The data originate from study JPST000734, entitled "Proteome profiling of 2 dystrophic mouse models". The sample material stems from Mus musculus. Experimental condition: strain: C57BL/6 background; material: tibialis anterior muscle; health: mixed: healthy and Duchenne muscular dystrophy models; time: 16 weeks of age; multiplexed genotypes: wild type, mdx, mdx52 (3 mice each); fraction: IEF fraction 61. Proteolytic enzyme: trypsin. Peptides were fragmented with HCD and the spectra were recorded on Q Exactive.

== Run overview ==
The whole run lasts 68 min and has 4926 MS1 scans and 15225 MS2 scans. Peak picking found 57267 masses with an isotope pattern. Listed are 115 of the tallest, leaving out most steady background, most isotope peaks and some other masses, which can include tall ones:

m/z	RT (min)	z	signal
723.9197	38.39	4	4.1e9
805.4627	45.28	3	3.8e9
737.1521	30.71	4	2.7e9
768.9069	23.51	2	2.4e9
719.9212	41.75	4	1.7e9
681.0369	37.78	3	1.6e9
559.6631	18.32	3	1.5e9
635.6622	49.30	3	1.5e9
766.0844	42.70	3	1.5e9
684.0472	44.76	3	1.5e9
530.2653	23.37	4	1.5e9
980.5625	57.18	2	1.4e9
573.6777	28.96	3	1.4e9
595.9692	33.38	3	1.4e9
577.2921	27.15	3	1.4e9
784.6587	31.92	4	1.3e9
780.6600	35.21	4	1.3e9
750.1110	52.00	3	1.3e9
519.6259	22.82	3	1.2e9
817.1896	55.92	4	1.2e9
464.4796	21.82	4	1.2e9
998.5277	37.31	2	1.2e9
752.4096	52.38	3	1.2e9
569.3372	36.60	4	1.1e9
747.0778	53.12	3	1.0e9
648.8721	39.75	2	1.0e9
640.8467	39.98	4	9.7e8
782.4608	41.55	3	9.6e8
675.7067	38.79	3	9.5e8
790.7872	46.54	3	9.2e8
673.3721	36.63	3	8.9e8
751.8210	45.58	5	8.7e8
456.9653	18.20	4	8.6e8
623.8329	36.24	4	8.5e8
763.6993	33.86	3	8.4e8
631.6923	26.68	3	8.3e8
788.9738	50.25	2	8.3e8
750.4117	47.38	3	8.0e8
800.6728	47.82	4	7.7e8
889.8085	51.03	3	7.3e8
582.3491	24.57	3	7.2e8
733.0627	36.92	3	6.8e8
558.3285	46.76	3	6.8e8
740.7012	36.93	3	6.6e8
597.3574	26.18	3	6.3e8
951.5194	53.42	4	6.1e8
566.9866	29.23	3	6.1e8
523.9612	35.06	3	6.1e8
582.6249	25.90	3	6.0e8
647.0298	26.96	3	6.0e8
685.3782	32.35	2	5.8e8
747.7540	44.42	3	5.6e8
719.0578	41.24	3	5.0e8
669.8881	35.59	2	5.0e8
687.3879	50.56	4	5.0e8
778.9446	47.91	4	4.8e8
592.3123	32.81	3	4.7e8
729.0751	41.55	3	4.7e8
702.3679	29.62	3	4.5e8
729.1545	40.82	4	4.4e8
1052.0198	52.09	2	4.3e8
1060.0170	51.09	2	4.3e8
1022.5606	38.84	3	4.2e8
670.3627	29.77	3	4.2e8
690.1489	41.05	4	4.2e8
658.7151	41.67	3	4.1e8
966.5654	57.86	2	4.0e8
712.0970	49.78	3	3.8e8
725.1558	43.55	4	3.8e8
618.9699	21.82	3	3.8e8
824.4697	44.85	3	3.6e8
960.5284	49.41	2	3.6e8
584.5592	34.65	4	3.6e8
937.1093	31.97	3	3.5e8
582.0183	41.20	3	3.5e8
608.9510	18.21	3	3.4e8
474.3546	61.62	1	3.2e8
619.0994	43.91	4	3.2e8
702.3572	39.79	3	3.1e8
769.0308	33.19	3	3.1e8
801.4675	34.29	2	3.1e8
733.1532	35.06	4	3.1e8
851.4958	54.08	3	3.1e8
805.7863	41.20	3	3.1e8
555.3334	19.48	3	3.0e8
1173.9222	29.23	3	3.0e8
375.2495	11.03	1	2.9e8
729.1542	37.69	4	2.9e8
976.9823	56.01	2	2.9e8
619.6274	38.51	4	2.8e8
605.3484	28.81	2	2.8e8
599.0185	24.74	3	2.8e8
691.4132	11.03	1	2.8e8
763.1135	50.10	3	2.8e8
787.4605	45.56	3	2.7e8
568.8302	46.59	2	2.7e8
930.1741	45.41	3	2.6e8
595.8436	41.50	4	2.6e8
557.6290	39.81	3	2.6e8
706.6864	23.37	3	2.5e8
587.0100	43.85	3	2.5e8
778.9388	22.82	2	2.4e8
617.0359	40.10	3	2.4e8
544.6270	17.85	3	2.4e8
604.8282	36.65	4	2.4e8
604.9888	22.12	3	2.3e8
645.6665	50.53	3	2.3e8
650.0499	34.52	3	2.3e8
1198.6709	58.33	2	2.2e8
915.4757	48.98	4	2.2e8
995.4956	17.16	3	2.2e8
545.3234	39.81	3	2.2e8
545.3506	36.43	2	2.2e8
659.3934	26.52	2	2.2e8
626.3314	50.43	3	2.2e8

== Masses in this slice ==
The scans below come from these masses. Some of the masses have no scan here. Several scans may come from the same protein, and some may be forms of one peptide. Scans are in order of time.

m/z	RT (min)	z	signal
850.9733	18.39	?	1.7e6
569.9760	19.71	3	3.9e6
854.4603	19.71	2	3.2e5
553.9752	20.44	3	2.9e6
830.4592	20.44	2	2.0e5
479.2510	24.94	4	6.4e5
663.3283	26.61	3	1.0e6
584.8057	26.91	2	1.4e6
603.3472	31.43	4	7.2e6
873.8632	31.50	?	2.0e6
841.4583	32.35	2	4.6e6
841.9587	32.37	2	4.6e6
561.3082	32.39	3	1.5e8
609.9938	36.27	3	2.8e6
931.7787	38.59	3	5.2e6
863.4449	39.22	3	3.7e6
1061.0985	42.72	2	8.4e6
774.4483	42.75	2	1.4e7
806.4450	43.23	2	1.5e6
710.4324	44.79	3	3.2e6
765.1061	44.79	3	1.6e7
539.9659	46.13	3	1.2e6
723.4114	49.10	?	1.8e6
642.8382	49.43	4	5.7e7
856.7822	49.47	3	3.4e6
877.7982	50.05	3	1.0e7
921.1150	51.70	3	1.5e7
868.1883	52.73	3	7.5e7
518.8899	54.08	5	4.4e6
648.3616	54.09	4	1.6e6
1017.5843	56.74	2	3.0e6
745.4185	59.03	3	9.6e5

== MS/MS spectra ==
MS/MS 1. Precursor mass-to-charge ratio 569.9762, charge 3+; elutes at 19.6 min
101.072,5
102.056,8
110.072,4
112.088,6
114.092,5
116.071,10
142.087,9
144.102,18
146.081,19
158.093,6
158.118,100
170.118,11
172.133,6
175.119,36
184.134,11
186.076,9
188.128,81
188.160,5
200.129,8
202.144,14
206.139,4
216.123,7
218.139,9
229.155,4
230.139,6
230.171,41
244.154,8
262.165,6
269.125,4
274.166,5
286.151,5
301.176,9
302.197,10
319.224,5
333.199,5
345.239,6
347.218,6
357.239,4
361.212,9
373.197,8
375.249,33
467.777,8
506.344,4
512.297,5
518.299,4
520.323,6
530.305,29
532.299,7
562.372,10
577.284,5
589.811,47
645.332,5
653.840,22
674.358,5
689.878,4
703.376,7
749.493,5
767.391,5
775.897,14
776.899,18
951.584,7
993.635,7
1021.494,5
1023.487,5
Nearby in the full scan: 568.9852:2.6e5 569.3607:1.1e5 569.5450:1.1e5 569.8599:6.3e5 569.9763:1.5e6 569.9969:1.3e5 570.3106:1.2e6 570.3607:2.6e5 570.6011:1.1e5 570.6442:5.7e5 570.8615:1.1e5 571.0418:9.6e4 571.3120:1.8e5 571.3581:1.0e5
Leading candidate: [TMT6plex]-MSEK[TMT6plex]EDQVQR (firm)
Source protein: Beta-taxilin (Txlnb, Q8VBT1)
Fragment annotation: 175.119 is y1, 530.305 is y4, 645.332 is y5, 674.358 is y9++, 361.212 is b1, 577.284 is b3, 467.777 is b4++, 532.299 is b5++, 589.811 is b6++, 653.840 is b7++, 703.376 is b8++, 158.093 is y1-NH3, 286.151 is y2-NH3, 512.297 is y4-H2O, 101.072 is Imm-Q, 102.056 is Imm-E, 112.088 is Imm-R-NH3, 230.171 is whole tag

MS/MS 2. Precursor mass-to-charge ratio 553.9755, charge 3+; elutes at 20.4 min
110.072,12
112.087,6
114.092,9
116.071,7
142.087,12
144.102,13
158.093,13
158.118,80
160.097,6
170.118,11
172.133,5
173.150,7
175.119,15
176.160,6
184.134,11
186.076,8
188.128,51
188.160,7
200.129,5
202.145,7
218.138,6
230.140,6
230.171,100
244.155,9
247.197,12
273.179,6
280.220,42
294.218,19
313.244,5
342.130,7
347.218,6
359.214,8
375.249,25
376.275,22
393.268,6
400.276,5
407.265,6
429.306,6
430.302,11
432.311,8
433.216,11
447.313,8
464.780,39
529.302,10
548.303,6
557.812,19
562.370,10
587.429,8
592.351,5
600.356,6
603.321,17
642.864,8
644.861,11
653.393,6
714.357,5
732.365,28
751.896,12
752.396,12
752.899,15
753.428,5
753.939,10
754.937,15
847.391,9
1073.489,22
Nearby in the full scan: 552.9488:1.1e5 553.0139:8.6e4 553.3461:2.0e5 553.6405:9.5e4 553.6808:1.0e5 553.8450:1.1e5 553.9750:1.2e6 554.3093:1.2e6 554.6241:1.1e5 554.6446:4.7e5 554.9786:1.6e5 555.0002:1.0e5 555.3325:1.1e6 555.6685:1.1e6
Leading candidate: [TMT6plex]-K[TMT6plex]PEDEGIGSGGR (firm)
Source protein: Leiomodin-1 (Lmod1, Q8BVA4)
Fragment annotation: 175.119 is y1, 433.216 is y5, 603.321 is y7, 732.365 is y8, 847.391 is y9, 1073.489 is y11, 587.429 is b1, 294.218 is b1++, 407.265 is b3++, 464.780 is b4++, 529.302 is b5++, 557.812 is b6++, 642.864 is b8++, 158.093 is y1-NH3, 714.357 is y8-H2O, 548.303 is precursor-NH3+++, 342.130 is int. PED, 112.087 is Imm-R-NH3, 230.171 is whole tag

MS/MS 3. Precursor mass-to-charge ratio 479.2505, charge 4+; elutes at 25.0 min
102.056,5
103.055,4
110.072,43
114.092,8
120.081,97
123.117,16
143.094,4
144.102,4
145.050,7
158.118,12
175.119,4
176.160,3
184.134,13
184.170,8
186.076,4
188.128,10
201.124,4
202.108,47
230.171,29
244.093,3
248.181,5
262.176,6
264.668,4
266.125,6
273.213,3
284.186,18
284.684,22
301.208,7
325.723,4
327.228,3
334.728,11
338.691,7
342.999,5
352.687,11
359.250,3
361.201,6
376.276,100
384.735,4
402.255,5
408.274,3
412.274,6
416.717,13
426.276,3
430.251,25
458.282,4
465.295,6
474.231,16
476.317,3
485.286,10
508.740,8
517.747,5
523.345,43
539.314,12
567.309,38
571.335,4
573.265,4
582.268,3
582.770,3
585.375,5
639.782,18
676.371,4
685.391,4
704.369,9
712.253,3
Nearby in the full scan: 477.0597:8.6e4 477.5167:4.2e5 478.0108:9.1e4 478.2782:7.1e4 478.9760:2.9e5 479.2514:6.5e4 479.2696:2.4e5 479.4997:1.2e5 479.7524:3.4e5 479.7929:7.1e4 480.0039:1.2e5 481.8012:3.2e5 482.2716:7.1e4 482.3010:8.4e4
Leading candidate: [TMT6plex]-AEHHQDSEDLFK[TMT6plex] (firm)
Source protein: SUN domain-containing protein 2 (Sun2, Q8BJS4)
Fragment annotation: 376.276 is y1, 523.345 is y2, 262.176 is y2++, 301.208 is b1, 430.251 is b2, 567.309 is b3, 704.369 is b4, 352.687 is b4++, 416.717 is b5++, 474.231 is b6++, 517.747 is b7++, 582.268 is b8++, 639.782 is b9++, 359.250 is y1-NH3, 508.740 is b7-H2O++, 573.265 is b8-H2O++, 273.213 is a1, 402.255 is a2, 539.314 is a3, 676.371 is a4, 244.093 is int. QD, 266.125 is int. HQ, 102.056 is Imm-E, 110.072 is Imm-H, 120.081 is Imm-F, 230.171 is whole tag, 582.770 is b8++ iso1

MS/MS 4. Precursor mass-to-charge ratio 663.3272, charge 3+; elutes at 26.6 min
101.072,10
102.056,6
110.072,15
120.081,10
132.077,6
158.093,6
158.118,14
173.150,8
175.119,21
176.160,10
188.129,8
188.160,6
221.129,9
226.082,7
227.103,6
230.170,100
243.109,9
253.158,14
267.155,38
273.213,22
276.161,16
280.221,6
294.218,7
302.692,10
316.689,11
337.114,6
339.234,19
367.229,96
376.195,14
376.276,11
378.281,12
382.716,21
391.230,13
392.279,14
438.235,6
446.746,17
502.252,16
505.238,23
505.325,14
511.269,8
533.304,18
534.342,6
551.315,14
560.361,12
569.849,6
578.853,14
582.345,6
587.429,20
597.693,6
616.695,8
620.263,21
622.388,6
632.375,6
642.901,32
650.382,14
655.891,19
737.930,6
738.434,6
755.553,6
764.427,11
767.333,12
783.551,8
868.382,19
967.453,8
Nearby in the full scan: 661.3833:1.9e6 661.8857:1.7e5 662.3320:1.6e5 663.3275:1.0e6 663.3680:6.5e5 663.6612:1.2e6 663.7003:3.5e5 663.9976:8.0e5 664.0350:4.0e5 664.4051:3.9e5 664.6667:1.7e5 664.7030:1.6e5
Leading candidate: [TMT6plex]-HPSVNQEVTFDESNR (firm)
Source protein: Metal transporter CNNM3 (Cnnm3, Q32NY4)
Fragment annotation: 175.119 is y1, 376.195 is y3, 505.238 is y4, 620.263 is y5, 767.333 is y6, 868.382 is y7, 967.453 is y8, 367.229 is b1, 551.315 is b3, 276.161 is b3++, 650.382 is b4, 764.427 is b5, 382.716 is b5++, 446.746 is b6++, 511.269 is b7++, 158.093 is y1-NH3, 533.304 is b3-H2O, 267.155 is b3-H2O++, 632.375 is b4-H2O, 316.689 is b4-H2O++, 438.235 is b6-NH3++, 339.234 is a1, 622.388 is a4, 243.109 is int. NQ, 101.072 is Imm-Q, 102.056 is Imm-E, 110.072 is Imm-H, 120.081 is Imm-F, 230.170 is whole tag

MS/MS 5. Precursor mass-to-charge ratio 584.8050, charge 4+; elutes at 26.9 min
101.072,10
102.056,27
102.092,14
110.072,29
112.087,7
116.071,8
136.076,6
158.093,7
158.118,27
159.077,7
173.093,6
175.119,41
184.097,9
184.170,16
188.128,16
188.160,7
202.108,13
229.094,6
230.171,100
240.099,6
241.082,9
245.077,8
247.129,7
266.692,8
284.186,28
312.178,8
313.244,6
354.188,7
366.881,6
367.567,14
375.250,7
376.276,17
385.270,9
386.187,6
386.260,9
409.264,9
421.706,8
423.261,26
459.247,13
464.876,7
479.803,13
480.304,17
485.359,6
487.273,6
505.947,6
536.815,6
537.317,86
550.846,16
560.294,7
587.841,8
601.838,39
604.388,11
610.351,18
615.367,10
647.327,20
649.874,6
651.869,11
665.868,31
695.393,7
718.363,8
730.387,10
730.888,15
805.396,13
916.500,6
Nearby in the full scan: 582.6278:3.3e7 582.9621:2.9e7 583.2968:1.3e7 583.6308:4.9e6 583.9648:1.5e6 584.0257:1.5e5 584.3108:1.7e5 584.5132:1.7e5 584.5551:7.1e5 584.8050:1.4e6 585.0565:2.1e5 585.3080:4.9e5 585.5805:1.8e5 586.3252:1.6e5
Leading candidate: [TMT6plex]-EK[TMT6plex]EIDEQEASASTFHR as its M+1 isotope (firm)
Source protein: E3 ubiquitin-protein ligase HERC2 (Herc2, Q4U2R1)
Fragment annotation: 175.119 is y1, 312.178 is y2, 459.247 is y3, 560.294 is y4, 647.327 is y5, 718.363 is y6, 805.396 is y7, 423.261 is b3++, 479.803 is b4++, 537.317 is b5++, 601.838 is b6++, 665.868 is b7++, 730.387 is b8++, 158.093 is y1-NH3, 101.072 is Imm-Q, 102.056 is Imm-E, 110.072 is Imm-H, 112.087 is Imm-R-NH3, 230.171 is whole tag, 480.304 is b4++ iso1, 730.888 is b8++ iso1

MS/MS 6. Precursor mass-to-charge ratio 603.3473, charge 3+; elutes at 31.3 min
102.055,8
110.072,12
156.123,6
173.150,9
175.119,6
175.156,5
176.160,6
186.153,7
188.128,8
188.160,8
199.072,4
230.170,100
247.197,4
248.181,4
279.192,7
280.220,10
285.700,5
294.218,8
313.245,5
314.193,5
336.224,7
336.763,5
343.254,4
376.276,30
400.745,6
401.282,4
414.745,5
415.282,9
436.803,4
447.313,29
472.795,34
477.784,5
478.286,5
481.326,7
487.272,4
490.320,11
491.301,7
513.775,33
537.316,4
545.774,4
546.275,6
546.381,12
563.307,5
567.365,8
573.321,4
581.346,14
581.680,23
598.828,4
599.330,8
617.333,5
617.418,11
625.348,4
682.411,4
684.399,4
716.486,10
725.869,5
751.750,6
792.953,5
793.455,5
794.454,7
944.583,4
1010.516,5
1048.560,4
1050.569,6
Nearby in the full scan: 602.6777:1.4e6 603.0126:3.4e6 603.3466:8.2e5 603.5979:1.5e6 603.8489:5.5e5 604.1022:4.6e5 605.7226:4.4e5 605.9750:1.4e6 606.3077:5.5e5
Leading candidate: [TMT6plex]-LAREEM[Oxidation]DVAVAK[TMT6plex] as its M+2 isotope (firm)
Source protein: Bifunctional coenzyme A synthase (Coasy, Q9DBL7)
Fragment annotation: 376.276 is y1, 447.313 is y2, 546.381 is y3, 617.418 is y4, 716.486 is y5, 343.254 is b1, 285.700 is b3++, 414.745 is b5++, 545.774 is b7++, 682.411 is b4-NH3, 581.346 is precursor-CH4SO+++, 102.055 is Imm-E, 230.170 is whole tag, 546.275 is b7++ iso1, 581.680 is precursor-CH4SO+++ iso1

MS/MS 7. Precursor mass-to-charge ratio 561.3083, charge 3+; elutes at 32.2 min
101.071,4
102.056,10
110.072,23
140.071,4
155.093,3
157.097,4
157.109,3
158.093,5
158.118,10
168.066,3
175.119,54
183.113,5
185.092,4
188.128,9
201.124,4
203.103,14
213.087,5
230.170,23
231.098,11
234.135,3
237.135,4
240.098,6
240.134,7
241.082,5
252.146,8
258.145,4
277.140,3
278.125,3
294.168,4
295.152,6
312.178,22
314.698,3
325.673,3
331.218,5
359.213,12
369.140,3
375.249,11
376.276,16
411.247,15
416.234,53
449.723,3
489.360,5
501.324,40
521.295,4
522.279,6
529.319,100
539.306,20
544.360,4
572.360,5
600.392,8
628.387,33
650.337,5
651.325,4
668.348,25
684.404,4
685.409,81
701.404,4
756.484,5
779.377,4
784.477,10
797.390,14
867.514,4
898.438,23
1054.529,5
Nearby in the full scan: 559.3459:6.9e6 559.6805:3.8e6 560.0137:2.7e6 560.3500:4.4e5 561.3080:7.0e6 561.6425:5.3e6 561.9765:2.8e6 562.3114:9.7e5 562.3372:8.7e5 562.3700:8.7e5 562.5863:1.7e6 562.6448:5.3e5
Leading candidate: [TMT6plex]-EGIVGVTEEQVHR (firm)
Source protein: SUN domain-containing protein 2 (Sun2, Q8BJS4)
Fragment annotation: 175.119 is y1, 312.178 is y2, 411.247 is y3, 539.306 is y4, 668.348 is y5, 797.390 is y6, 898.438 is y7, 449.723 is y7++, 1054.529 is y9, 359.213 is b1, 416.234 is b2, 529.319 is b3, 628.387 is b4, 685.409 is b5, 784.477 is b6, 157.109 is y1-H2O, 158.093 is y1-NH3, 294.168 is y2-H2O, 295.152 is y2-NH3, 521.295 is y4-H2O, 522.279 is y4-NH3, 650.337 is y5-H2O, 651.325 is y5-NH3, 325.673 is y5-H2O++, 779.377 is y6-H2O, 867.514 is b7-H2O, 331.218 is a1, 501.324 is a3, 600.392 is a4, 756.484 is a6, 157.097 is int. VG, 183.113 is int. VT-H2O, 201.124 is int. VT, 203.103 is int. TE-CO, 213.087 is int. TE-H2O, 231.098 is int. TE, 237.135 is int. VH, 240.134 is int. GVT-H2O, 258.145 is int. GVT, 101.071 is Imm-Q, 102.056 is Imm-E, 110.072 is Imm-H, 230.170 is whole tag

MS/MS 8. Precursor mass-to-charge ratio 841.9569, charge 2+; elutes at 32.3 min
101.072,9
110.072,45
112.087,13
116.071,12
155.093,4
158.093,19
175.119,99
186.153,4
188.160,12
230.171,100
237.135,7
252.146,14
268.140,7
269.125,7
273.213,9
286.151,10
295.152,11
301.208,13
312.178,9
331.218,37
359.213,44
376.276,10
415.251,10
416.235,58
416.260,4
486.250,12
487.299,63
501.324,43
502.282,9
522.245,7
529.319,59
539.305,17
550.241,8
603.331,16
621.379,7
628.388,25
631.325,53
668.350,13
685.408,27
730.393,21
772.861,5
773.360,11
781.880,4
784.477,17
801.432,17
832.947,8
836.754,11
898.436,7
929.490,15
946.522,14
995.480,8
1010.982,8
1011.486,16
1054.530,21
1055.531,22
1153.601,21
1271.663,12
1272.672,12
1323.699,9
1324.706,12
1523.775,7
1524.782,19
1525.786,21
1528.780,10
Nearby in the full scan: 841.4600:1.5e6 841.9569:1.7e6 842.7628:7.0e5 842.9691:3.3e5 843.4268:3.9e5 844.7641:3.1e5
Leading candidate: [TMT6plex]-EGIVGVTEEQVHR as its M+1 isotope (firm)
Source protein: SUN domain-containing protein 2 (Sun2, Q8BJS4)
Fragment annotation: 175.119 is y1, 312.178 is y2, 539.305 is y4, 668.350 is y5, 898.436 is y7, 1054.530 is y9, 1153.601 is y10, 1323.699 is y12, 359.213 is b1, 416.235 is b2, 529.319 is b3, 628.388 is b4, 685.408 is b5, 784.477 is b6, 1271.663 is b10, 158.093 is y1-NH3, 295.152 is y2-NH3, 331.218 is a1, 501.324 is a3, 832.947 is precursor-NH3++, 237.135 is int. VH, 101.072 is Imm-Q, 110.072 is Imm-H, 112.087 is Imm-R-NH3, 230.171 is whole tag, 1055.531 is y9 iso1, 1272.672 is b10 iso1, 1324.706 is y12 iso1

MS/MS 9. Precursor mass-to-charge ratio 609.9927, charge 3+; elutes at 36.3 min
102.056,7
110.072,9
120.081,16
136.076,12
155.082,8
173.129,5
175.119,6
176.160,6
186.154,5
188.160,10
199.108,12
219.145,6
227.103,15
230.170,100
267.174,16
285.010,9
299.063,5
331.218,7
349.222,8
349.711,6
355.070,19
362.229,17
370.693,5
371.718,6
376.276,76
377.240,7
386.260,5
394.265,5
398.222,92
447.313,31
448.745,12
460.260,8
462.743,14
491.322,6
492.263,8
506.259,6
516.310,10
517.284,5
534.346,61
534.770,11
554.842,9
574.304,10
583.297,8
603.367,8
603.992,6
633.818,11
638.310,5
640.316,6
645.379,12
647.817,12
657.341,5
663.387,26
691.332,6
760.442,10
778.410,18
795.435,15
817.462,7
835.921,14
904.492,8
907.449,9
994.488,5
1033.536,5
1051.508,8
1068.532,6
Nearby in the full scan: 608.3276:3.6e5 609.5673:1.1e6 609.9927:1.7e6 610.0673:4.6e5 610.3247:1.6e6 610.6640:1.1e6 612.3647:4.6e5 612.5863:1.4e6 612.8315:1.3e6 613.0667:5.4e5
Leading candidate: [TMT6plex]-FRFDESGPESAK[TMT6plex] (firm)
Source protein: Myotubularin-related protein 10 (Mtmr10, Q7TPM9)
Fragment annotation: 376.276 is y1, 447.313 is y2, 534.346 is y3, 663.387 is y4, 760.442 is y5, 817.462 is y6, 904.492 is y7, 1033.536 is y8, 377.240 is b1, 267.174 is b2++, 795.435 is b4, 398.222 is b4++, 462.743 is b5++, 506.259 is b6++, 1068.532 is b7, 534.770 is b7++, 583.297 is b8++, 647.817 is b9++, 691.332 is b10++, 645.379 is y4-H2O, 371.718 is y5-H2O++, 516.310 is b2-NH3, 778.410 is b4-NH3, 907.449 is b5-NH3, 994.488 is b6-NH3, 1051.508 is b7-NH3, 603.992 is precursor-H2O+++, 155.082 is int. GP, 199.108 is int. PE-CO, 227.103 is int. PE, 102.056 is Imm-E, 120.081 is Imm-F, 230.170 is whole tag

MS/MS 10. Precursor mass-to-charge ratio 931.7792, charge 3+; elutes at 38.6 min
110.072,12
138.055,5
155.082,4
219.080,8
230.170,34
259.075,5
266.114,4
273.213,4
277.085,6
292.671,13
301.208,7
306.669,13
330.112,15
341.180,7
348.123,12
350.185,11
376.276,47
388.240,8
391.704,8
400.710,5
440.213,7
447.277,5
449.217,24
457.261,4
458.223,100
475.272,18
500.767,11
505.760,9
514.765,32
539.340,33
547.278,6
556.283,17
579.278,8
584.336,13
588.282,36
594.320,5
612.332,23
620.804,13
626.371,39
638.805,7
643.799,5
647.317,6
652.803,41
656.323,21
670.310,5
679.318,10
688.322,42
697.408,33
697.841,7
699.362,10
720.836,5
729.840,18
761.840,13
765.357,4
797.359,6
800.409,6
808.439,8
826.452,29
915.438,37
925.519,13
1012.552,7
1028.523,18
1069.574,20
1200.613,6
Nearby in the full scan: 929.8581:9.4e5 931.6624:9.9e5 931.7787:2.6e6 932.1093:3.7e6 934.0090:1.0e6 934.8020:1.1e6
Leading candidate: [TMT6plex]-ASSHSTDLM[Oxidation]EAM[Oxidation]AMGSVEASYK[TMT6plex] (firm)
Source protein: Isoform M1 of Pyruvate kinase PKM (Pkm, P52480-2)
Fragment annotation: 376.276 is y1, 539.340 is y2, 626.371 is y3, 697.408 is y4, 826.452 is y5, 925.519 is y6, 1012.552 is y7, 1069.574 is y8, 1200.613 is y9, 301.208 is b1, 388.240 is b2, 475.272 is b3, 612.332 is b4, 306.669 is b4++, 699.362 is b5, 350.185 is b5++, 800.409 is b6, 400.710 is b6++, 915.438 is b7, 458.223 is b7++, 1028.523 is b8, 514.765 is b8++, 588.282 is b9++, 652.803 is b10++, 688.322 is b11++, 761.840 is b12++, 797.359 is b13++, 808.439 is y5-H2O, 457.261 is b3-H2O, 594.320 is b4-H2O, 341.180 is b5-H2O++, 391.704 is b6-H2O++, 449.217 is b7-H2O++, 505.760 is b8-H2O++, 579.278 is b9-H2O++, 643.799 is b10-H2O++, 679.318 is b11-H2O++, 273.213 is a1, 447.277 is a3, 584.336 is a4, 219.080 is int. AM[Oxidation], 259.075 is int. M[Oxidation]E-H2O, 277.085 is int. M[Oxidation]E, 330.112 is int. M[Oxidation]EA-H2O, 348.123 is int. M[Oxidation]EA, 110.072 is Imm-H, 230.170 is whole tag

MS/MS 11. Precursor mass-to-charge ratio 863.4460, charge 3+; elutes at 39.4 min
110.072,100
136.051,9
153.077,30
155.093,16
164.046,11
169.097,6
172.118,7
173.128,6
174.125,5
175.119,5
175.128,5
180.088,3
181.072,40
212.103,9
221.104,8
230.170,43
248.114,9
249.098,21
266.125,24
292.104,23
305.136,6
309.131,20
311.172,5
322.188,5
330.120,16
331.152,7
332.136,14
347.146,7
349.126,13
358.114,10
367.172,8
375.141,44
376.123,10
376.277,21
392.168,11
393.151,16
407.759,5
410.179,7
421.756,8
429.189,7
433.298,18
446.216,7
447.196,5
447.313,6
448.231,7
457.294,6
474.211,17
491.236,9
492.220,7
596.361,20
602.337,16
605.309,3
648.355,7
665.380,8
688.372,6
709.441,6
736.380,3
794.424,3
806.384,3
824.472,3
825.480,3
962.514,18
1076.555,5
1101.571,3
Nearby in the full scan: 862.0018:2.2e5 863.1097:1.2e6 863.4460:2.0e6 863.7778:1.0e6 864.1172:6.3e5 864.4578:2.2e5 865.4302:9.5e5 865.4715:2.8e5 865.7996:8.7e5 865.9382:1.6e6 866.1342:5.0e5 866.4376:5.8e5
Leading candidate: [TMT6plex]-RISQQVFDGNNM[Oxidation]EDIYGK[TMT6plex] (good)
Source protein: Mannose-6-phosphate isomerase (Mpi, Q924M7)
Fragment annotation: 376.277 is y1, 433.298 is y2, 596.361 is y3, 709.441 is y4, 824.472 is y5, 421.756 is b5++, 602.337 is b8++, 825.480 is b5-NH3, 736.380 is b11-NH3++, 230.170 is whole tag

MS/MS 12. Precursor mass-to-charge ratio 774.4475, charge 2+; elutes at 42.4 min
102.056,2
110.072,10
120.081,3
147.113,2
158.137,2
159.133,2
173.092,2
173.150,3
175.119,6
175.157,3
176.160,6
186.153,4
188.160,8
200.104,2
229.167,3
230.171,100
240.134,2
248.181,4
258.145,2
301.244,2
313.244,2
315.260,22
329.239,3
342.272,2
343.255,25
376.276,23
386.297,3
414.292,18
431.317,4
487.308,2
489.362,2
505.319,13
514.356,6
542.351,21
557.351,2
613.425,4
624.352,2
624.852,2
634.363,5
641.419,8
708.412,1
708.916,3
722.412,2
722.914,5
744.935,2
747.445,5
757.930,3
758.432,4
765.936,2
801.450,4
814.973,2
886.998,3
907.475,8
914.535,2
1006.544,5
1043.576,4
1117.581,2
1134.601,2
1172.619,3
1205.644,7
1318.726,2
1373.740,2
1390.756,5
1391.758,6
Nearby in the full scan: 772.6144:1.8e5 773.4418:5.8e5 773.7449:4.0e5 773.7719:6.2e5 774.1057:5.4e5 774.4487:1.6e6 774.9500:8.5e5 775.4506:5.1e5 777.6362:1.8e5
Leading candidate: [TMT6plex]-IAQVC[Carbamidomethyl]LEEK[TMT6plex] (firm)
Source protein: Protein furry homolog (Fry, E9Q8I9)
Fragment annotation: 376.276 is y1, 505.319 is y2, 634.363 is y3, 747.445 is y4, 907.475 is y5, 1006.544 is y6, 1134.601 is y7, 1205.644 is y8, 343.255 is b1, 414.292 is b2, 542.351 is b3, 641.419 is b4, 801.450 is b5, 914.535 is b6, 1043.576 is b7, 1172.619 is b8, 487.308 is y2-H2O, 1117.581 is y7-NH3, 315.260 is a1, 386.297 is a2, 514.356 is a3, 613.425 is a4, 765.936 is precursor-NH3++, 200.104 is int. AQ, 102.056 is Imm-E, 230.171 is whole tag

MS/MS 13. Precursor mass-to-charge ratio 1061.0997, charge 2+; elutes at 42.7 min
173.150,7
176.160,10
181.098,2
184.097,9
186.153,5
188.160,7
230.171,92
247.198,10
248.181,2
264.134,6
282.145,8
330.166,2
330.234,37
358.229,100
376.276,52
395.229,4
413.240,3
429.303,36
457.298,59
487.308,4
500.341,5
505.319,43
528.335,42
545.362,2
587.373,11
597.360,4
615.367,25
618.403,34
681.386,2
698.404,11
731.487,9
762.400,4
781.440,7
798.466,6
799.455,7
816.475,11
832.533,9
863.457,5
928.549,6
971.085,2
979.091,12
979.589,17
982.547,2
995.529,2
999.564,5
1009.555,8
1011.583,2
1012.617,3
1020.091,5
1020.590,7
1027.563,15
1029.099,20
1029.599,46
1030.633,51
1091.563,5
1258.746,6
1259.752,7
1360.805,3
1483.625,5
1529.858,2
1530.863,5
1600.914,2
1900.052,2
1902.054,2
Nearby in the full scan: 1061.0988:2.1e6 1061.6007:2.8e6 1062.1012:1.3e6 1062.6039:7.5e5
Leading candidate: [TMT6plex]-QVASM[Oxidation]TK[Succinyl]PTTIIEK[TMT6plex] (good)
Source protein: Fatty acid-binding protein, heart (Fabp3, P11404)
Fragment annotation: 376.276 is y1, 505.319 is y2, 618.403 is y3, 731.487 is y4, 832.533 is y5, 1030.633 is y7, 1258.746 is y8, 358.229 is b1, 457.298 is b2, 528.335 is b3, 615.367 is b4, 762.400 is b5, 863.457 is b6, 1091.563 is b7, 487.308 is y2-H2O, 1012.617 is y7-H2O, 1529.858 is y11-CH4SO, 597.360 is b4-H2O, 698.404 is b5-CH4SO, 799.455 is b6-CH4SO, 1027.563 is b7-CH4SO, 330.234 is a1, 429.303 is a2, 500.341 is a3, 587.373 is a4, 1029.099 is precursor-CH4SO++, 330.166 is int. TK[Succinyl], 413.240 is int. PTTI, 230.171 is whole tag, 1029.599 is precursor-CH4SO++ iso1, 1259.752 is y8 iso1

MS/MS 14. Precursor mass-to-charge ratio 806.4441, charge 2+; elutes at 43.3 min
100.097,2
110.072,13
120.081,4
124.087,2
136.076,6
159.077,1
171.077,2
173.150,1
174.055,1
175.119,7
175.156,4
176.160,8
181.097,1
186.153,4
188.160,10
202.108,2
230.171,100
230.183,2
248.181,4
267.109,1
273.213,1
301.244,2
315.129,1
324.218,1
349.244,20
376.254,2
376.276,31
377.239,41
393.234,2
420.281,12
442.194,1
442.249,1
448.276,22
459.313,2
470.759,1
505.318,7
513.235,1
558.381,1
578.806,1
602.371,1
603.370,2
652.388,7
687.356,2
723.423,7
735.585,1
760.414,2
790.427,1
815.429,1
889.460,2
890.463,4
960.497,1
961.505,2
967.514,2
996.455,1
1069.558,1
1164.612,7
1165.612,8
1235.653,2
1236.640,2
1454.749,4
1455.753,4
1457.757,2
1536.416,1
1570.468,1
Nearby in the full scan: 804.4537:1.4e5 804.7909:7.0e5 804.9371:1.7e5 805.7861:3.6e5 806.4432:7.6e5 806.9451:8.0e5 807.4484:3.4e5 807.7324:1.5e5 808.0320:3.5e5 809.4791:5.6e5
Leading candidate: [TMT6plex]-FAPTNEAFEK[TMT6plex] (firm)
Source protein: Periostin (Postn, Q62009)
Fragment annotation: 376.276 is y1, 505.318 is y2, 652.388 is y3, 723.423 is y4, 1164.612 is y8, 1235.653 is y9, 377.239 is b1, 448.276 is b2, 760.414 is b5, 889.460 is b6, 960.497 is b7, 349.244 is a1, 420.281 is a2, 315.129 is int. NEA, 442.194 is int. PTNE, 120.081 is Imm-F, 230.171 is whole tag, 961.505 is b7 iso1, 1165.612 is y8 iso1

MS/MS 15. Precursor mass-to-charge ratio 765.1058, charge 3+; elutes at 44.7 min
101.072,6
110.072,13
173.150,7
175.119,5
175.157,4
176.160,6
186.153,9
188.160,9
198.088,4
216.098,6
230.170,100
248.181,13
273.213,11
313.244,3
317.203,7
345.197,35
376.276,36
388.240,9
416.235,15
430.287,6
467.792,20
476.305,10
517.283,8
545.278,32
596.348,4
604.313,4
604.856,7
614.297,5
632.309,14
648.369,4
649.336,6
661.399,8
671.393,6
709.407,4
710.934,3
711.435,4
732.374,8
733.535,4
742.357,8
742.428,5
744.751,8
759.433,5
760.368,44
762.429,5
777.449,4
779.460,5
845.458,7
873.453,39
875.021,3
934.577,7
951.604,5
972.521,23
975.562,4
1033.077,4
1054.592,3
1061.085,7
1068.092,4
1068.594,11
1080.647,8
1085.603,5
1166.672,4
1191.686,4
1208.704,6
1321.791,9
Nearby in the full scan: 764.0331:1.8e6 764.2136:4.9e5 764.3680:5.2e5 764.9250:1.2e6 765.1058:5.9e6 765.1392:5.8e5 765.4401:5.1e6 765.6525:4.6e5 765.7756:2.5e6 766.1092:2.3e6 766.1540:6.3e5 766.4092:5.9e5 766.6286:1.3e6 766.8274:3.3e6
Leading candidate: [TMT6plex]-DAESQLVLQEW[Dioxidation]K[TMT6plex]K[TMT6plex] (good)
Source protein: 5'-nucleotidase domain-containing protein 3 (Nt5dc3, Q3UHB1)
Fragment annotation: 376.276 is y1, 733.535 is y2, 951.604 is y3, 476.305 is y3++, 1080.647 is y4, 1208.704 is y5, 604.856 is y5++, 1321.791 is y6, 661.399 is y6++, 710.934 is y7++, 875.021 is y10++, 345.197 is b1, 416.235 is b2, 545.278 is b3, 632.309 is b4, 760.368 is b5, 873.453 is b6, 972.521 is b7, 1085.603 is b8, 934.577 is y3-NH3, 467.792 is y3-NH3++, 1191.686 is y5-NH3, 596.348 is y5-NH3++, 614.297 is b4-H2O, 742.357 is b5-H2O, 317.203 is a1, 388.240 is a2, 517.283 is a3, 604.313 is a4, 732.374 is a5, 845.458 is a6, 759.433 is precursor-NH3+++, 198.088 is int. SQ-H2O, 216.098 is int. SQ, 101.072 is Imm-Q, 230.170 is whole tag, 711.435 is y7++ iso1

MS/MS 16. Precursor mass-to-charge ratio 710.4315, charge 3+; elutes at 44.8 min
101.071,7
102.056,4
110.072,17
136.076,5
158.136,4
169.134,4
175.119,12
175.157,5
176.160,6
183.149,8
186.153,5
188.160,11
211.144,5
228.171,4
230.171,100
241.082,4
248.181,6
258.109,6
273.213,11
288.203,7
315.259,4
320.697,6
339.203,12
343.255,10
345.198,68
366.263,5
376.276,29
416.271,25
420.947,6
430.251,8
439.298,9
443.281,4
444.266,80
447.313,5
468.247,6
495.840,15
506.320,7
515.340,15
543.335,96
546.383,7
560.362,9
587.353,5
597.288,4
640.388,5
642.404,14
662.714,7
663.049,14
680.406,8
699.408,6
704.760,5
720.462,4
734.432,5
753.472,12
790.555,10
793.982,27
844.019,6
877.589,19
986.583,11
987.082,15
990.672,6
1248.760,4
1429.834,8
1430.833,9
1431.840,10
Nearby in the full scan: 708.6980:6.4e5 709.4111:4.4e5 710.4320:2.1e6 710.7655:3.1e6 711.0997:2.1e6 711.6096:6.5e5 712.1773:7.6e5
Leading candidate: [TMT6plex]-DVVPLQEELSGK[TMT6plex]K[TMT6plex] (firm)
Source protein: FYVE and coiled-coil domain-containing protein 1 (Fyco1, Q8VDC1)
Fragment annotation: 376.276 is y1, 790.555 is y3, 877.589 is y4, 439.298 is y4++, 990.672 is y5, 495.840 is y5++, 560.362 is y6++, 1248.760 is y7, 793.982 is y10++, 345.198 is b1, 444.266 is b2, 543.335 is b3, 640.388 is b4, 753.472 is b5, 680.406 is y8-NH3++, 416.271 is a2, 515.340 is a3, 704.760 is precursor-NH3+++, 183.149 is int. PL-CO, 211.144 is int. PL, 258.109 is int. QE, 339.203 is int. PLQ, 468.247 is int. PLQE, 597.288 is int. PLQEE, 101.071 is Imm-Q, 102.056 is Imm-E, 230.171 is whole tag

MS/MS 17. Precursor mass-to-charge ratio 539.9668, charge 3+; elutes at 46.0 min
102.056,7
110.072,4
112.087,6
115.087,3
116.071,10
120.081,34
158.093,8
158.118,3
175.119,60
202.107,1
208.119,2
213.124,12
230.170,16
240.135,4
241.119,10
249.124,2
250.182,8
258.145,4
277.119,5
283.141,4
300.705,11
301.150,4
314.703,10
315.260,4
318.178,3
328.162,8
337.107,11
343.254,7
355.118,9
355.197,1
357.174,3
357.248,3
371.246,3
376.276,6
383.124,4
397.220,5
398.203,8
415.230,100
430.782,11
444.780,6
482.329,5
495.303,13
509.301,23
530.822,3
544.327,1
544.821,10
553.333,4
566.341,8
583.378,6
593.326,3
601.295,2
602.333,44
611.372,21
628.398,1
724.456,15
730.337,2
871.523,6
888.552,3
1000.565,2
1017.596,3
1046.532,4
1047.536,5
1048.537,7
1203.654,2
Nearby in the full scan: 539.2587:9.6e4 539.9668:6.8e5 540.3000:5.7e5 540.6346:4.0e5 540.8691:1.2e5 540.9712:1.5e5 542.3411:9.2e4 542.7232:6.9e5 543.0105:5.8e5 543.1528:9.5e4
Leading candidate: [TMT6plex]-LRELFEADPE[Methyl]R (good)
Source protein: Glucose-6-phosphate isomerase (Gpi, P06745)
Fragment annotation: 175.119 is y1, 318.178 is y2, 415.230 is y3, 208.119 is y3++, 601.295 is y5, 301.150 is y5++, 730.337 is y6, 343.254 is b1, 250.182 is b2++, 628.398 is b3, 314.703 is b3++, 371.246 is b4++, 888.552 is b5, 444.780 is b5++, 1017.596 is b6, 509.301 is b6++, 544.821 is b7++, 1203.654 is b8, 602.333 is b8++, 158.093 is y1-NH3, 397.220 is y3-H2O, 398.203 is y3-NH3, 482.329 is b2-NH3, 611.372 is b3-NH3, 724.456 is b4-NH3, 871.523 is b5-NH3, 1000.565 is b6-NH3, 593.326 is b8-H2O++, 315.260 is a1, 213.124 is int. PE[Methyl]-CO, 241.119 is int. PE[Methyl], 249.124 is int. FE-CO, 277.119 is int. FE, 102.056 is Imm-E, 112.087 is Imm-R-NH3, 120.081 is Imm-F, 230.170 is whole tag

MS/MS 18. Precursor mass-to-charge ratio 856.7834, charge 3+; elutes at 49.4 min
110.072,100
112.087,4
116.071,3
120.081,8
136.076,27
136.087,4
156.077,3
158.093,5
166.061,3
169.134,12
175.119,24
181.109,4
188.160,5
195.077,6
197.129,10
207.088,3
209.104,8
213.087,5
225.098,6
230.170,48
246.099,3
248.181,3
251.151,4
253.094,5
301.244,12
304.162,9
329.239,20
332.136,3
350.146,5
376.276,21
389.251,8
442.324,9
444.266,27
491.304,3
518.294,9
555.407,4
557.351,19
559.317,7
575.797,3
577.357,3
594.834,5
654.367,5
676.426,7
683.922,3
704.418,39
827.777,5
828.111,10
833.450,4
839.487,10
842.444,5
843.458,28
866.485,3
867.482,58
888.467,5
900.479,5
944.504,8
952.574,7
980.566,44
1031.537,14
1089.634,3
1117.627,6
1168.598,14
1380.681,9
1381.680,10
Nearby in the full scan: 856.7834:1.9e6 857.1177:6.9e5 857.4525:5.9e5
Leading candidate: [TMT6plex]-VDLFYLHAPDHSTPVEETLR (firm)
Source protein: Aflatoxin B1 aldehyde reductase member 2 (Akr7a2, Q8CG76)
Fragment annotation: 175.119 is y1, 389.251 is y3, 518.294 is y4, 843.458 is y7, 944.504 is y8, 1031.537 is y9, 1168.598 is y10, 1380.681 is y12, 329.239 is b1, 444.266 is b2, 557.351 is b3, 704.418 is b4, 867.482 is b5, 980.566 is b6, 1117.627 is b7, 559.317 is b7++, 594.834 is b8++, 158.093 is y1-NH3, 575.797 is y10-H2O++, 301.244 is a1, 676.426 is a4, 839.487 is a5, 952.574 is a6, 1089.634 is a7, 169.134 is int. PV-CO, 181.109 is int. HA-CO, 197.129 is int. PV, 207.088 is int. HS-H2O, 209.104 is int. HA, 213.087 is int. PD, 225.098 is int. HS, 251.151 is int. LH, 253.094 is int. DH, 350.146 is int. PDH, 110.072 is Imm-H, 112.087 is Imm-R-NH3, 120.081 is Imm-F, 136.076 is Imm-Y, 230.170 is whole tag, 1381.680 is y12 iso1

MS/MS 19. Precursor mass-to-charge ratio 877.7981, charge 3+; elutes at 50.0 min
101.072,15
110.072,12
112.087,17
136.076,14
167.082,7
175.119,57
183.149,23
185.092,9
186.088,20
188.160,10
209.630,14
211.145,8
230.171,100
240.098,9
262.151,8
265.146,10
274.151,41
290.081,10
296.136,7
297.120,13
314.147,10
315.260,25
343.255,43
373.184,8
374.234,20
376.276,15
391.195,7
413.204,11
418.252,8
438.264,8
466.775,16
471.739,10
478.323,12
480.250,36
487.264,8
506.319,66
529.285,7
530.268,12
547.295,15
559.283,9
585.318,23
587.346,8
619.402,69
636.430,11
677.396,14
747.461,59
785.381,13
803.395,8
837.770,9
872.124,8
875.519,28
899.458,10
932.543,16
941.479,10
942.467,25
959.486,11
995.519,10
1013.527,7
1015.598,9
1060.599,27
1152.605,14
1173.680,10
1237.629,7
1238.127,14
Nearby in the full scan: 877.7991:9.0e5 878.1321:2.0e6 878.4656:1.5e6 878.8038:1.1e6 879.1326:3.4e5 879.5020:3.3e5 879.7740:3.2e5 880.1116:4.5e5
Leading candidate: [TMT6plex]-LYLQQGQLC[Carbamidomethyl]EPLPSLDESRR (firm)
Source protein: Nicotinate phosphoribosyltransferase (Naprt, Q8CC86)
Fragment annotation: 175.119 is y1, 418.252 is y3, 209.630 is y3++, 547.295 is y4, 274.151 is y4++, 959.486 is y8, 480.250 is y8++, 585.318 is y10++, 343.255 is b1, 506.319 is b2, 619.402 is b3, 747.461 is b4, 875.519 is b5, 932.543 is b6, 1060.599 is b7, 1173.680 is b8, 529.285 is y4-H2O, 530.268 is y4-NH3, 265.146 is y4-H2O++, 941.479 is y8-H2O, 942.467 is y8-NH3, 471.739 is y8-NH3++, 1152.605 is y10-NH3, 315.260 is a1, 478.323 is a2, 872.124 is precursor-NH3+++, 167.082 is int. PS-H2O, 183.149 is int. PL-CO, 185.092 is int. PS, 186.088 is int. QG, 211.145 is int. PL, 290.081 is int. C[Carbamidomethyl]E, 314.147 is int. QQG, 373.184 is int. ESR, 413.204 is int. PSLD, 101.072 is Imm-Q, 112.087 is Imm-R-NH3, 136.076 is Imm-Y, 230.171 is whole tag

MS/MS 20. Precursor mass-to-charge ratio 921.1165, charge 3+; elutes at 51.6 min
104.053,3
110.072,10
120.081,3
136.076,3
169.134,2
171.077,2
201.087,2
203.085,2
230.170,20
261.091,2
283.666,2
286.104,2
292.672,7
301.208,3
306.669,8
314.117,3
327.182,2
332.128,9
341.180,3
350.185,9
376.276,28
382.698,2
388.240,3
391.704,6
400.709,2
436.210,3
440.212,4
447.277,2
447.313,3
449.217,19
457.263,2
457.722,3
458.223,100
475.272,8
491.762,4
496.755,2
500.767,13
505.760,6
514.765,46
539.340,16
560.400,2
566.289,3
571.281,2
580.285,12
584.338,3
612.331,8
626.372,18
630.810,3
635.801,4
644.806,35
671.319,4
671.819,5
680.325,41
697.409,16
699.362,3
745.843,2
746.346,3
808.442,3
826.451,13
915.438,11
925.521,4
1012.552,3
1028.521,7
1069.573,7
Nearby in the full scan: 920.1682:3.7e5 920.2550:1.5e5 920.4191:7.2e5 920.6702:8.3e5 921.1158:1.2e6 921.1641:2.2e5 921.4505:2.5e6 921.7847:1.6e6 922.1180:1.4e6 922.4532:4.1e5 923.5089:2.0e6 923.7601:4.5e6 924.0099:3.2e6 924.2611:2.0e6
Against scan 10, this peptide measures about 31.99 Da lighter. Shared peaks include that scan's y1, y2, y3, y4, y5, y6, y7 and y8. Shifted by that mass, divided by the ion's charge: that scan's b12++ to 745.843.
Leading candidate: [TMT6plex]-ASSHSTDLMEAMAMGSVEASYK[TMT6plex] (firm)
Source protein: Isoform M1 of Pyruvate kinase PKM (Pkm, P52480-2)
Fragment annotation: 376.276 is y1, 539.340 is y2, 626.372 is y3, 697.409 is y4, 826.451 is y5, 925.521 is y6, 1012.552 is y7, 1069.573 is y8, 301.208 is b1, 388.240 is b2, 475.272 is b3, 612.331 is b4, 306.669 is b4++, 699.362 is b5, 350.185 is b5++, 400.709 is b6++, 915.438 is b7, 458.223 is b7++, 1028.521 is b8, 514.765 is b8++, 580.285 is b9++, 644.806 is b10++, 680.325 is b11++, 745.843 is b12++, 808.442 is y5-H2O, 457.263 is b3-H2O, 341.180 is b5-H2O++, 391.704 is b6-H2O++, 449.217 is b7-H2O++, 505.760 is b8-H2O++, 571.281 is b9-H2O++, 635.801 is b10-H2O++, 671.319 is b11-H2O++, 447.277 is a3, 584.338 is a4, 201.087 is int. EA, 203.085 is int. AM, 261.091 is int. ME, 314.117 is int. MEA-H2O, 332.128 is int. MEA, 104.053 is Imm-M, 110.072 is Imm-H, 136.076 is Imm-Y, 230.170 is whole tag, 671.819 is b11-H2O++ iso1, 746.346 is b12++ iso1

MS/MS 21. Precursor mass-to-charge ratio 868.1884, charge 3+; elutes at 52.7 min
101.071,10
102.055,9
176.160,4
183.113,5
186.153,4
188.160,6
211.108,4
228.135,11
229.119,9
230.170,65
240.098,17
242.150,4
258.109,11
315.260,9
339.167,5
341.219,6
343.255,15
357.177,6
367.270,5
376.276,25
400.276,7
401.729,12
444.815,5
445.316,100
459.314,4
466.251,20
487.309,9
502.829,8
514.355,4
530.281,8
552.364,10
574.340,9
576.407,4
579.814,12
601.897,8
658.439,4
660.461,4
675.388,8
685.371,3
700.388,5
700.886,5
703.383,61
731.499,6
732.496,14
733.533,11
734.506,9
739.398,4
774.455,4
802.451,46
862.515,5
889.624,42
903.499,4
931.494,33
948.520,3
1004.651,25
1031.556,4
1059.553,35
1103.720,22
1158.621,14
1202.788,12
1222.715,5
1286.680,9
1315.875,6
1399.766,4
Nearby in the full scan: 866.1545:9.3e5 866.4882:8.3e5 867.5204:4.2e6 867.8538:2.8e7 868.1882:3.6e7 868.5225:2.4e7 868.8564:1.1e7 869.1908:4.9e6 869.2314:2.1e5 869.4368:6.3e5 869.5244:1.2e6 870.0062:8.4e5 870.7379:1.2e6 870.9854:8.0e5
Leading candidate: not identified

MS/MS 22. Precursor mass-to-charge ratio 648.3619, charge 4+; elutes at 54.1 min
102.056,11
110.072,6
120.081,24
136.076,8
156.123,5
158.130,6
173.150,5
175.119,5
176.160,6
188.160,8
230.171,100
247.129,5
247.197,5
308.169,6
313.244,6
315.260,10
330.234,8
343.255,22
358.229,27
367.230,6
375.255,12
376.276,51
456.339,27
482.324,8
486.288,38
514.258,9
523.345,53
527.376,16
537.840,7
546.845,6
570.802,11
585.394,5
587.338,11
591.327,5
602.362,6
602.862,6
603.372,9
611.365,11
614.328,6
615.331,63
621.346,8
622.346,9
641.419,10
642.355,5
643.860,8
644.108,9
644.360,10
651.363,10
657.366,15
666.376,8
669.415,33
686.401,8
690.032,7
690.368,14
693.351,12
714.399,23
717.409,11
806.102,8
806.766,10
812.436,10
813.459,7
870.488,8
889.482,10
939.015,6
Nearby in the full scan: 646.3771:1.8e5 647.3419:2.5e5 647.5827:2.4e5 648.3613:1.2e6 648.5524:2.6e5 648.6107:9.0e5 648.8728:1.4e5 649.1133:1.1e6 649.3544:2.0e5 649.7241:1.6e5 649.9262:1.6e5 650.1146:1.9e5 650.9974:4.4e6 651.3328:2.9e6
Leading candidate: [TMT6plex]-QQEVVGFLEANK[TMT6plex]IDFK[TMT6plex] + a potassium ion in place of a proton (+37.956 Da) (site open) (good)
Source protein: SH3 domain-binding glutamic acid-rich protein (Sh3bgr, Q9WUZ7)
Fragment annotation: 376.276 is y1, 523.345 is y2, 889.482 is y11++, 939.015 is y12++, 358.229 is b1, 486.288 is b2, 615.331 is b3, 714.399 is b4, 870.488 is b6, 621.346 is y3-NH3, 367.230 is y4-H2O++, 603.372 is y6-NH3++, 330.234 is a1, 587.338 is a3, 686.401 is a4, 643.860 is precursor-H2O++++, 644.108 is precursor-NH3++++, 585.394 is int. NK[TMT6plex]I, 102.056 is Imm-E, 120.081 is Imm-F, 230.171 is whole tag, 644.360 is precursor-NH3++++ iso1

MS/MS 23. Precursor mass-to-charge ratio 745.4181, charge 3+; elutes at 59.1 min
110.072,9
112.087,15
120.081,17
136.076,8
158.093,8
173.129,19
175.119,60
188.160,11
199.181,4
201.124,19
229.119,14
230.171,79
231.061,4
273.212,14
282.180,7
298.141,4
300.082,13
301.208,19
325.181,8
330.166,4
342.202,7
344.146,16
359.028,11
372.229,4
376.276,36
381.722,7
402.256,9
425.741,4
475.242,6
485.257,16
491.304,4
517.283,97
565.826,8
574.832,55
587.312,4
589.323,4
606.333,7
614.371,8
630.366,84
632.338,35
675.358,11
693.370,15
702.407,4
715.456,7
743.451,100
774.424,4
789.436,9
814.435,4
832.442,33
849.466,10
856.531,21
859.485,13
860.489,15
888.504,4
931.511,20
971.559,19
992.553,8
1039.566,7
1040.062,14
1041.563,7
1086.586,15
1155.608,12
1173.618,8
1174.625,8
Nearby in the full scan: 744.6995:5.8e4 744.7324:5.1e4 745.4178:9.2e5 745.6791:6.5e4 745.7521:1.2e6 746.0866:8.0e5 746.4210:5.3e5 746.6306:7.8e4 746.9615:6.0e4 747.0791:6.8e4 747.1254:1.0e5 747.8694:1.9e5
Leading candidate: [TMT6plex]-ATDLLLDDSLVSLFGNRR (firm)
Source protein: Peroxiredoxin-5, mitochondrial (Prdx5, P99029)
Fragment annotation: 175.119 is y1, 325.181 is y5++, 381.722 is y6++, 849.466 is y7, 574.832 is y10++, 859.485 is y15++, 301.208 is b1, 402.256 is b2, 517.283 is b3, 630.366 is b4, 743.451 is b5, 856.531 is b6, 971.559 is b7, 1086.586 is b8, 1173.618 is b9, 158.093 is y1-NH3, 485.257 is y4-NH3, 832.442 is y7-NH3, 931.511 is y8-NH3, 565.826 is y10-H2O++, 1155.608 is b9-H2O, 273.212 is a1, 715.456 is a5, 173.129 is int. SL-CO, 201.124 is int. SL, 229.119 is int. DL, 231.061 is int. DD, 330.166 is int. TDL, 342.202 is int. DLL, 344.146 is int. LDD, 475.242 is int. FGNR, 112.087 is Imm-R-NH3, 120.081 is Imm-F, 230.171 is whole tag, 1174.625 is b9 iso1

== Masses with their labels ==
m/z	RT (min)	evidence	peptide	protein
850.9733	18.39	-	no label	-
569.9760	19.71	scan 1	[TMT6plex]-MSEK[TMT6plex]EDQVQR	Txlnb
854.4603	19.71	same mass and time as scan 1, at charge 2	[TMT6plex]-MSEK[TMT6plex]EDQVQR	Txlnb
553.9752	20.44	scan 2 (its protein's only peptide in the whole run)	[TMT6plex]-K[TMT6plex]PEDEGIGSGGR	Lmod1 (rests on one peptide)
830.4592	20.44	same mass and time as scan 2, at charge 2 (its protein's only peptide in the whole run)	[TMT6plex]-K[TMT6plex]PEDEGIGSGGR	Lmod1 (rests on one peptide)
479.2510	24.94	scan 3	[TMT6plex]-AEHHQDSEDLFK[TMT6plex]	Sun2
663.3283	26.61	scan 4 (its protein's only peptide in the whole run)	[TMT6plex]-HPSVNQEVTFDESNR	Cnnm3 (rests on one peptide)
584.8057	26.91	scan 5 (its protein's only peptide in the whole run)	[TMT6plex]-EK[TMT6plex]EIDEQEASASTFHR as its M+1 isotope	Herc2 (rests on one peptide)
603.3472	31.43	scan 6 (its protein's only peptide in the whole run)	[TMT6plex]-LAREEM[Oxidation]DVAVAK[TMT6plex] as its M+2 isotope	Coasy (rests on one peptide)
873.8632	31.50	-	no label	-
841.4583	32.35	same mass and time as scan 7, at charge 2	[TMT6plex]-EGIVGVTEEQVHR	Sun2
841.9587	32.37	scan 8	[TMT6plex]-EGIVGVTEEQVHR as its M+1 isotope	Sun2
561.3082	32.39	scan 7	[TMT6plex]-EGIVGVTEEQVHR	Sun2
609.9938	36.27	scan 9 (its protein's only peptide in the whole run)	[TMT6plex]-FRFDESGPESAK[TMT6plex]	Mtmr10 (rests on one peptide)
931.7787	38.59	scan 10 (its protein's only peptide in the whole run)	[TMT6plex]-ASSHSTDLM[Oxidation]EAM[Oxidation]AMGSVEASYK[TMT6plex]	Pkm (rests on one peptide)
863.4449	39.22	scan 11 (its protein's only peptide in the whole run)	[TMT6plex]-RISQQVFDGNNM[Oxidation]EDIYGK[TMT6plex]	Mpi (rests on one peptide)
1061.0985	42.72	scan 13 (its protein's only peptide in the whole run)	[TMT6plex]-QVASM[Oxidation]TK[Succinyl]PTTIIEK[TMT6plex]	Fabp3 (rests on one peptide)
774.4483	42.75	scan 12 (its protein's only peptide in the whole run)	[TMT6plex]-IAQVC[Carbamidomethyl]LEEK[TMT6plex]	Fry (rests on one peptide)
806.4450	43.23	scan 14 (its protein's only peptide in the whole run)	[TMT6plex]-FAPTNEAFEK[TMT6plex]	Postn (rests on one peptide)
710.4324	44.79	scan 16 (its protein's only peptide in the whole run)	[TMT6plex]-DVVPLQEELSGK[TMT6plex]K[TMT6plex]	Fyco1 (rests on one peptide)
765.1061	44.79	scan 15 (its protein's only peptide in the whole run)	[TMT6plex]-DAESQLVLQEW[Dioxidation]K[TMT6plex]K[TMT6plex]	Nt5dc3 (rests on one peptide)
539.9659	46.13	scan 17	[TMT6plex]-LRELFEADPE[Methyl]R	Gpi
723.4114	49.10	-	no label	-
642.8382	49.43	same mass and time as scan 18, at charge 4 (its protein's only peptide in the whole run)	[TMT6plex]-VDLFYLHAPDHSTPVEETLR	Akr7a2 (rests on one peptide)
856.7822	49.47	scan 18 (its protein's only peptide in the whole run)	[TMT6plex]-VDLFYLHAPDHSTPVEETLR	Akr7a2 (rests on one peptide)
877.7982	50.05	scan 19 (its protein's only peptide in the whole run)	[TMT6plex]-LYLQQGQLC[Carbamidomethyl]EPLPSLDESRR	Naprt (rests on one peptide)
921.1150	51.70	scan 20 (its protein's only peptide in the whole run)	[TMT6plex]-ASSHSTDLMEAMAMGSVEASYK[TMT6plex]	Pkm (rests on one peptide)
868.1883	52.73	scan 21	no label	-
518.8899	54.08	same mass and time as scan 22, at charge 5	[TMT6plex]-QQEVVGFLEANK[TMT6plex]IDFK[TMT6plex] with a potassium ion in place of a proton (+37.956 Da); the site is not settled	Sh3bgr
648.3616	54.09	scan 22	[TMT6plex]-QQEVVGFLEANK[TMT6plex]IDFK[TMT6plex] with a potassium ion in place of a proton (+37.956 Da) (unlocalised)	Sh3bgr
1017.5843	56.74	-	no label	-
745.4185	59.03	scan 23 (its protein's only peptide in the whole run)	[TMT6plex]-ATDLLLDDSLVSLFGNRR	Prdx5 (rests on one peptide)

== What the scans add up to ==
- Scans 3, 7 and 8: 2 peptides of SUN domain-containing protein 2 (Sun2, Q8BJS4). These scans cover residues 378-389 and 532-544 of its 731 residues.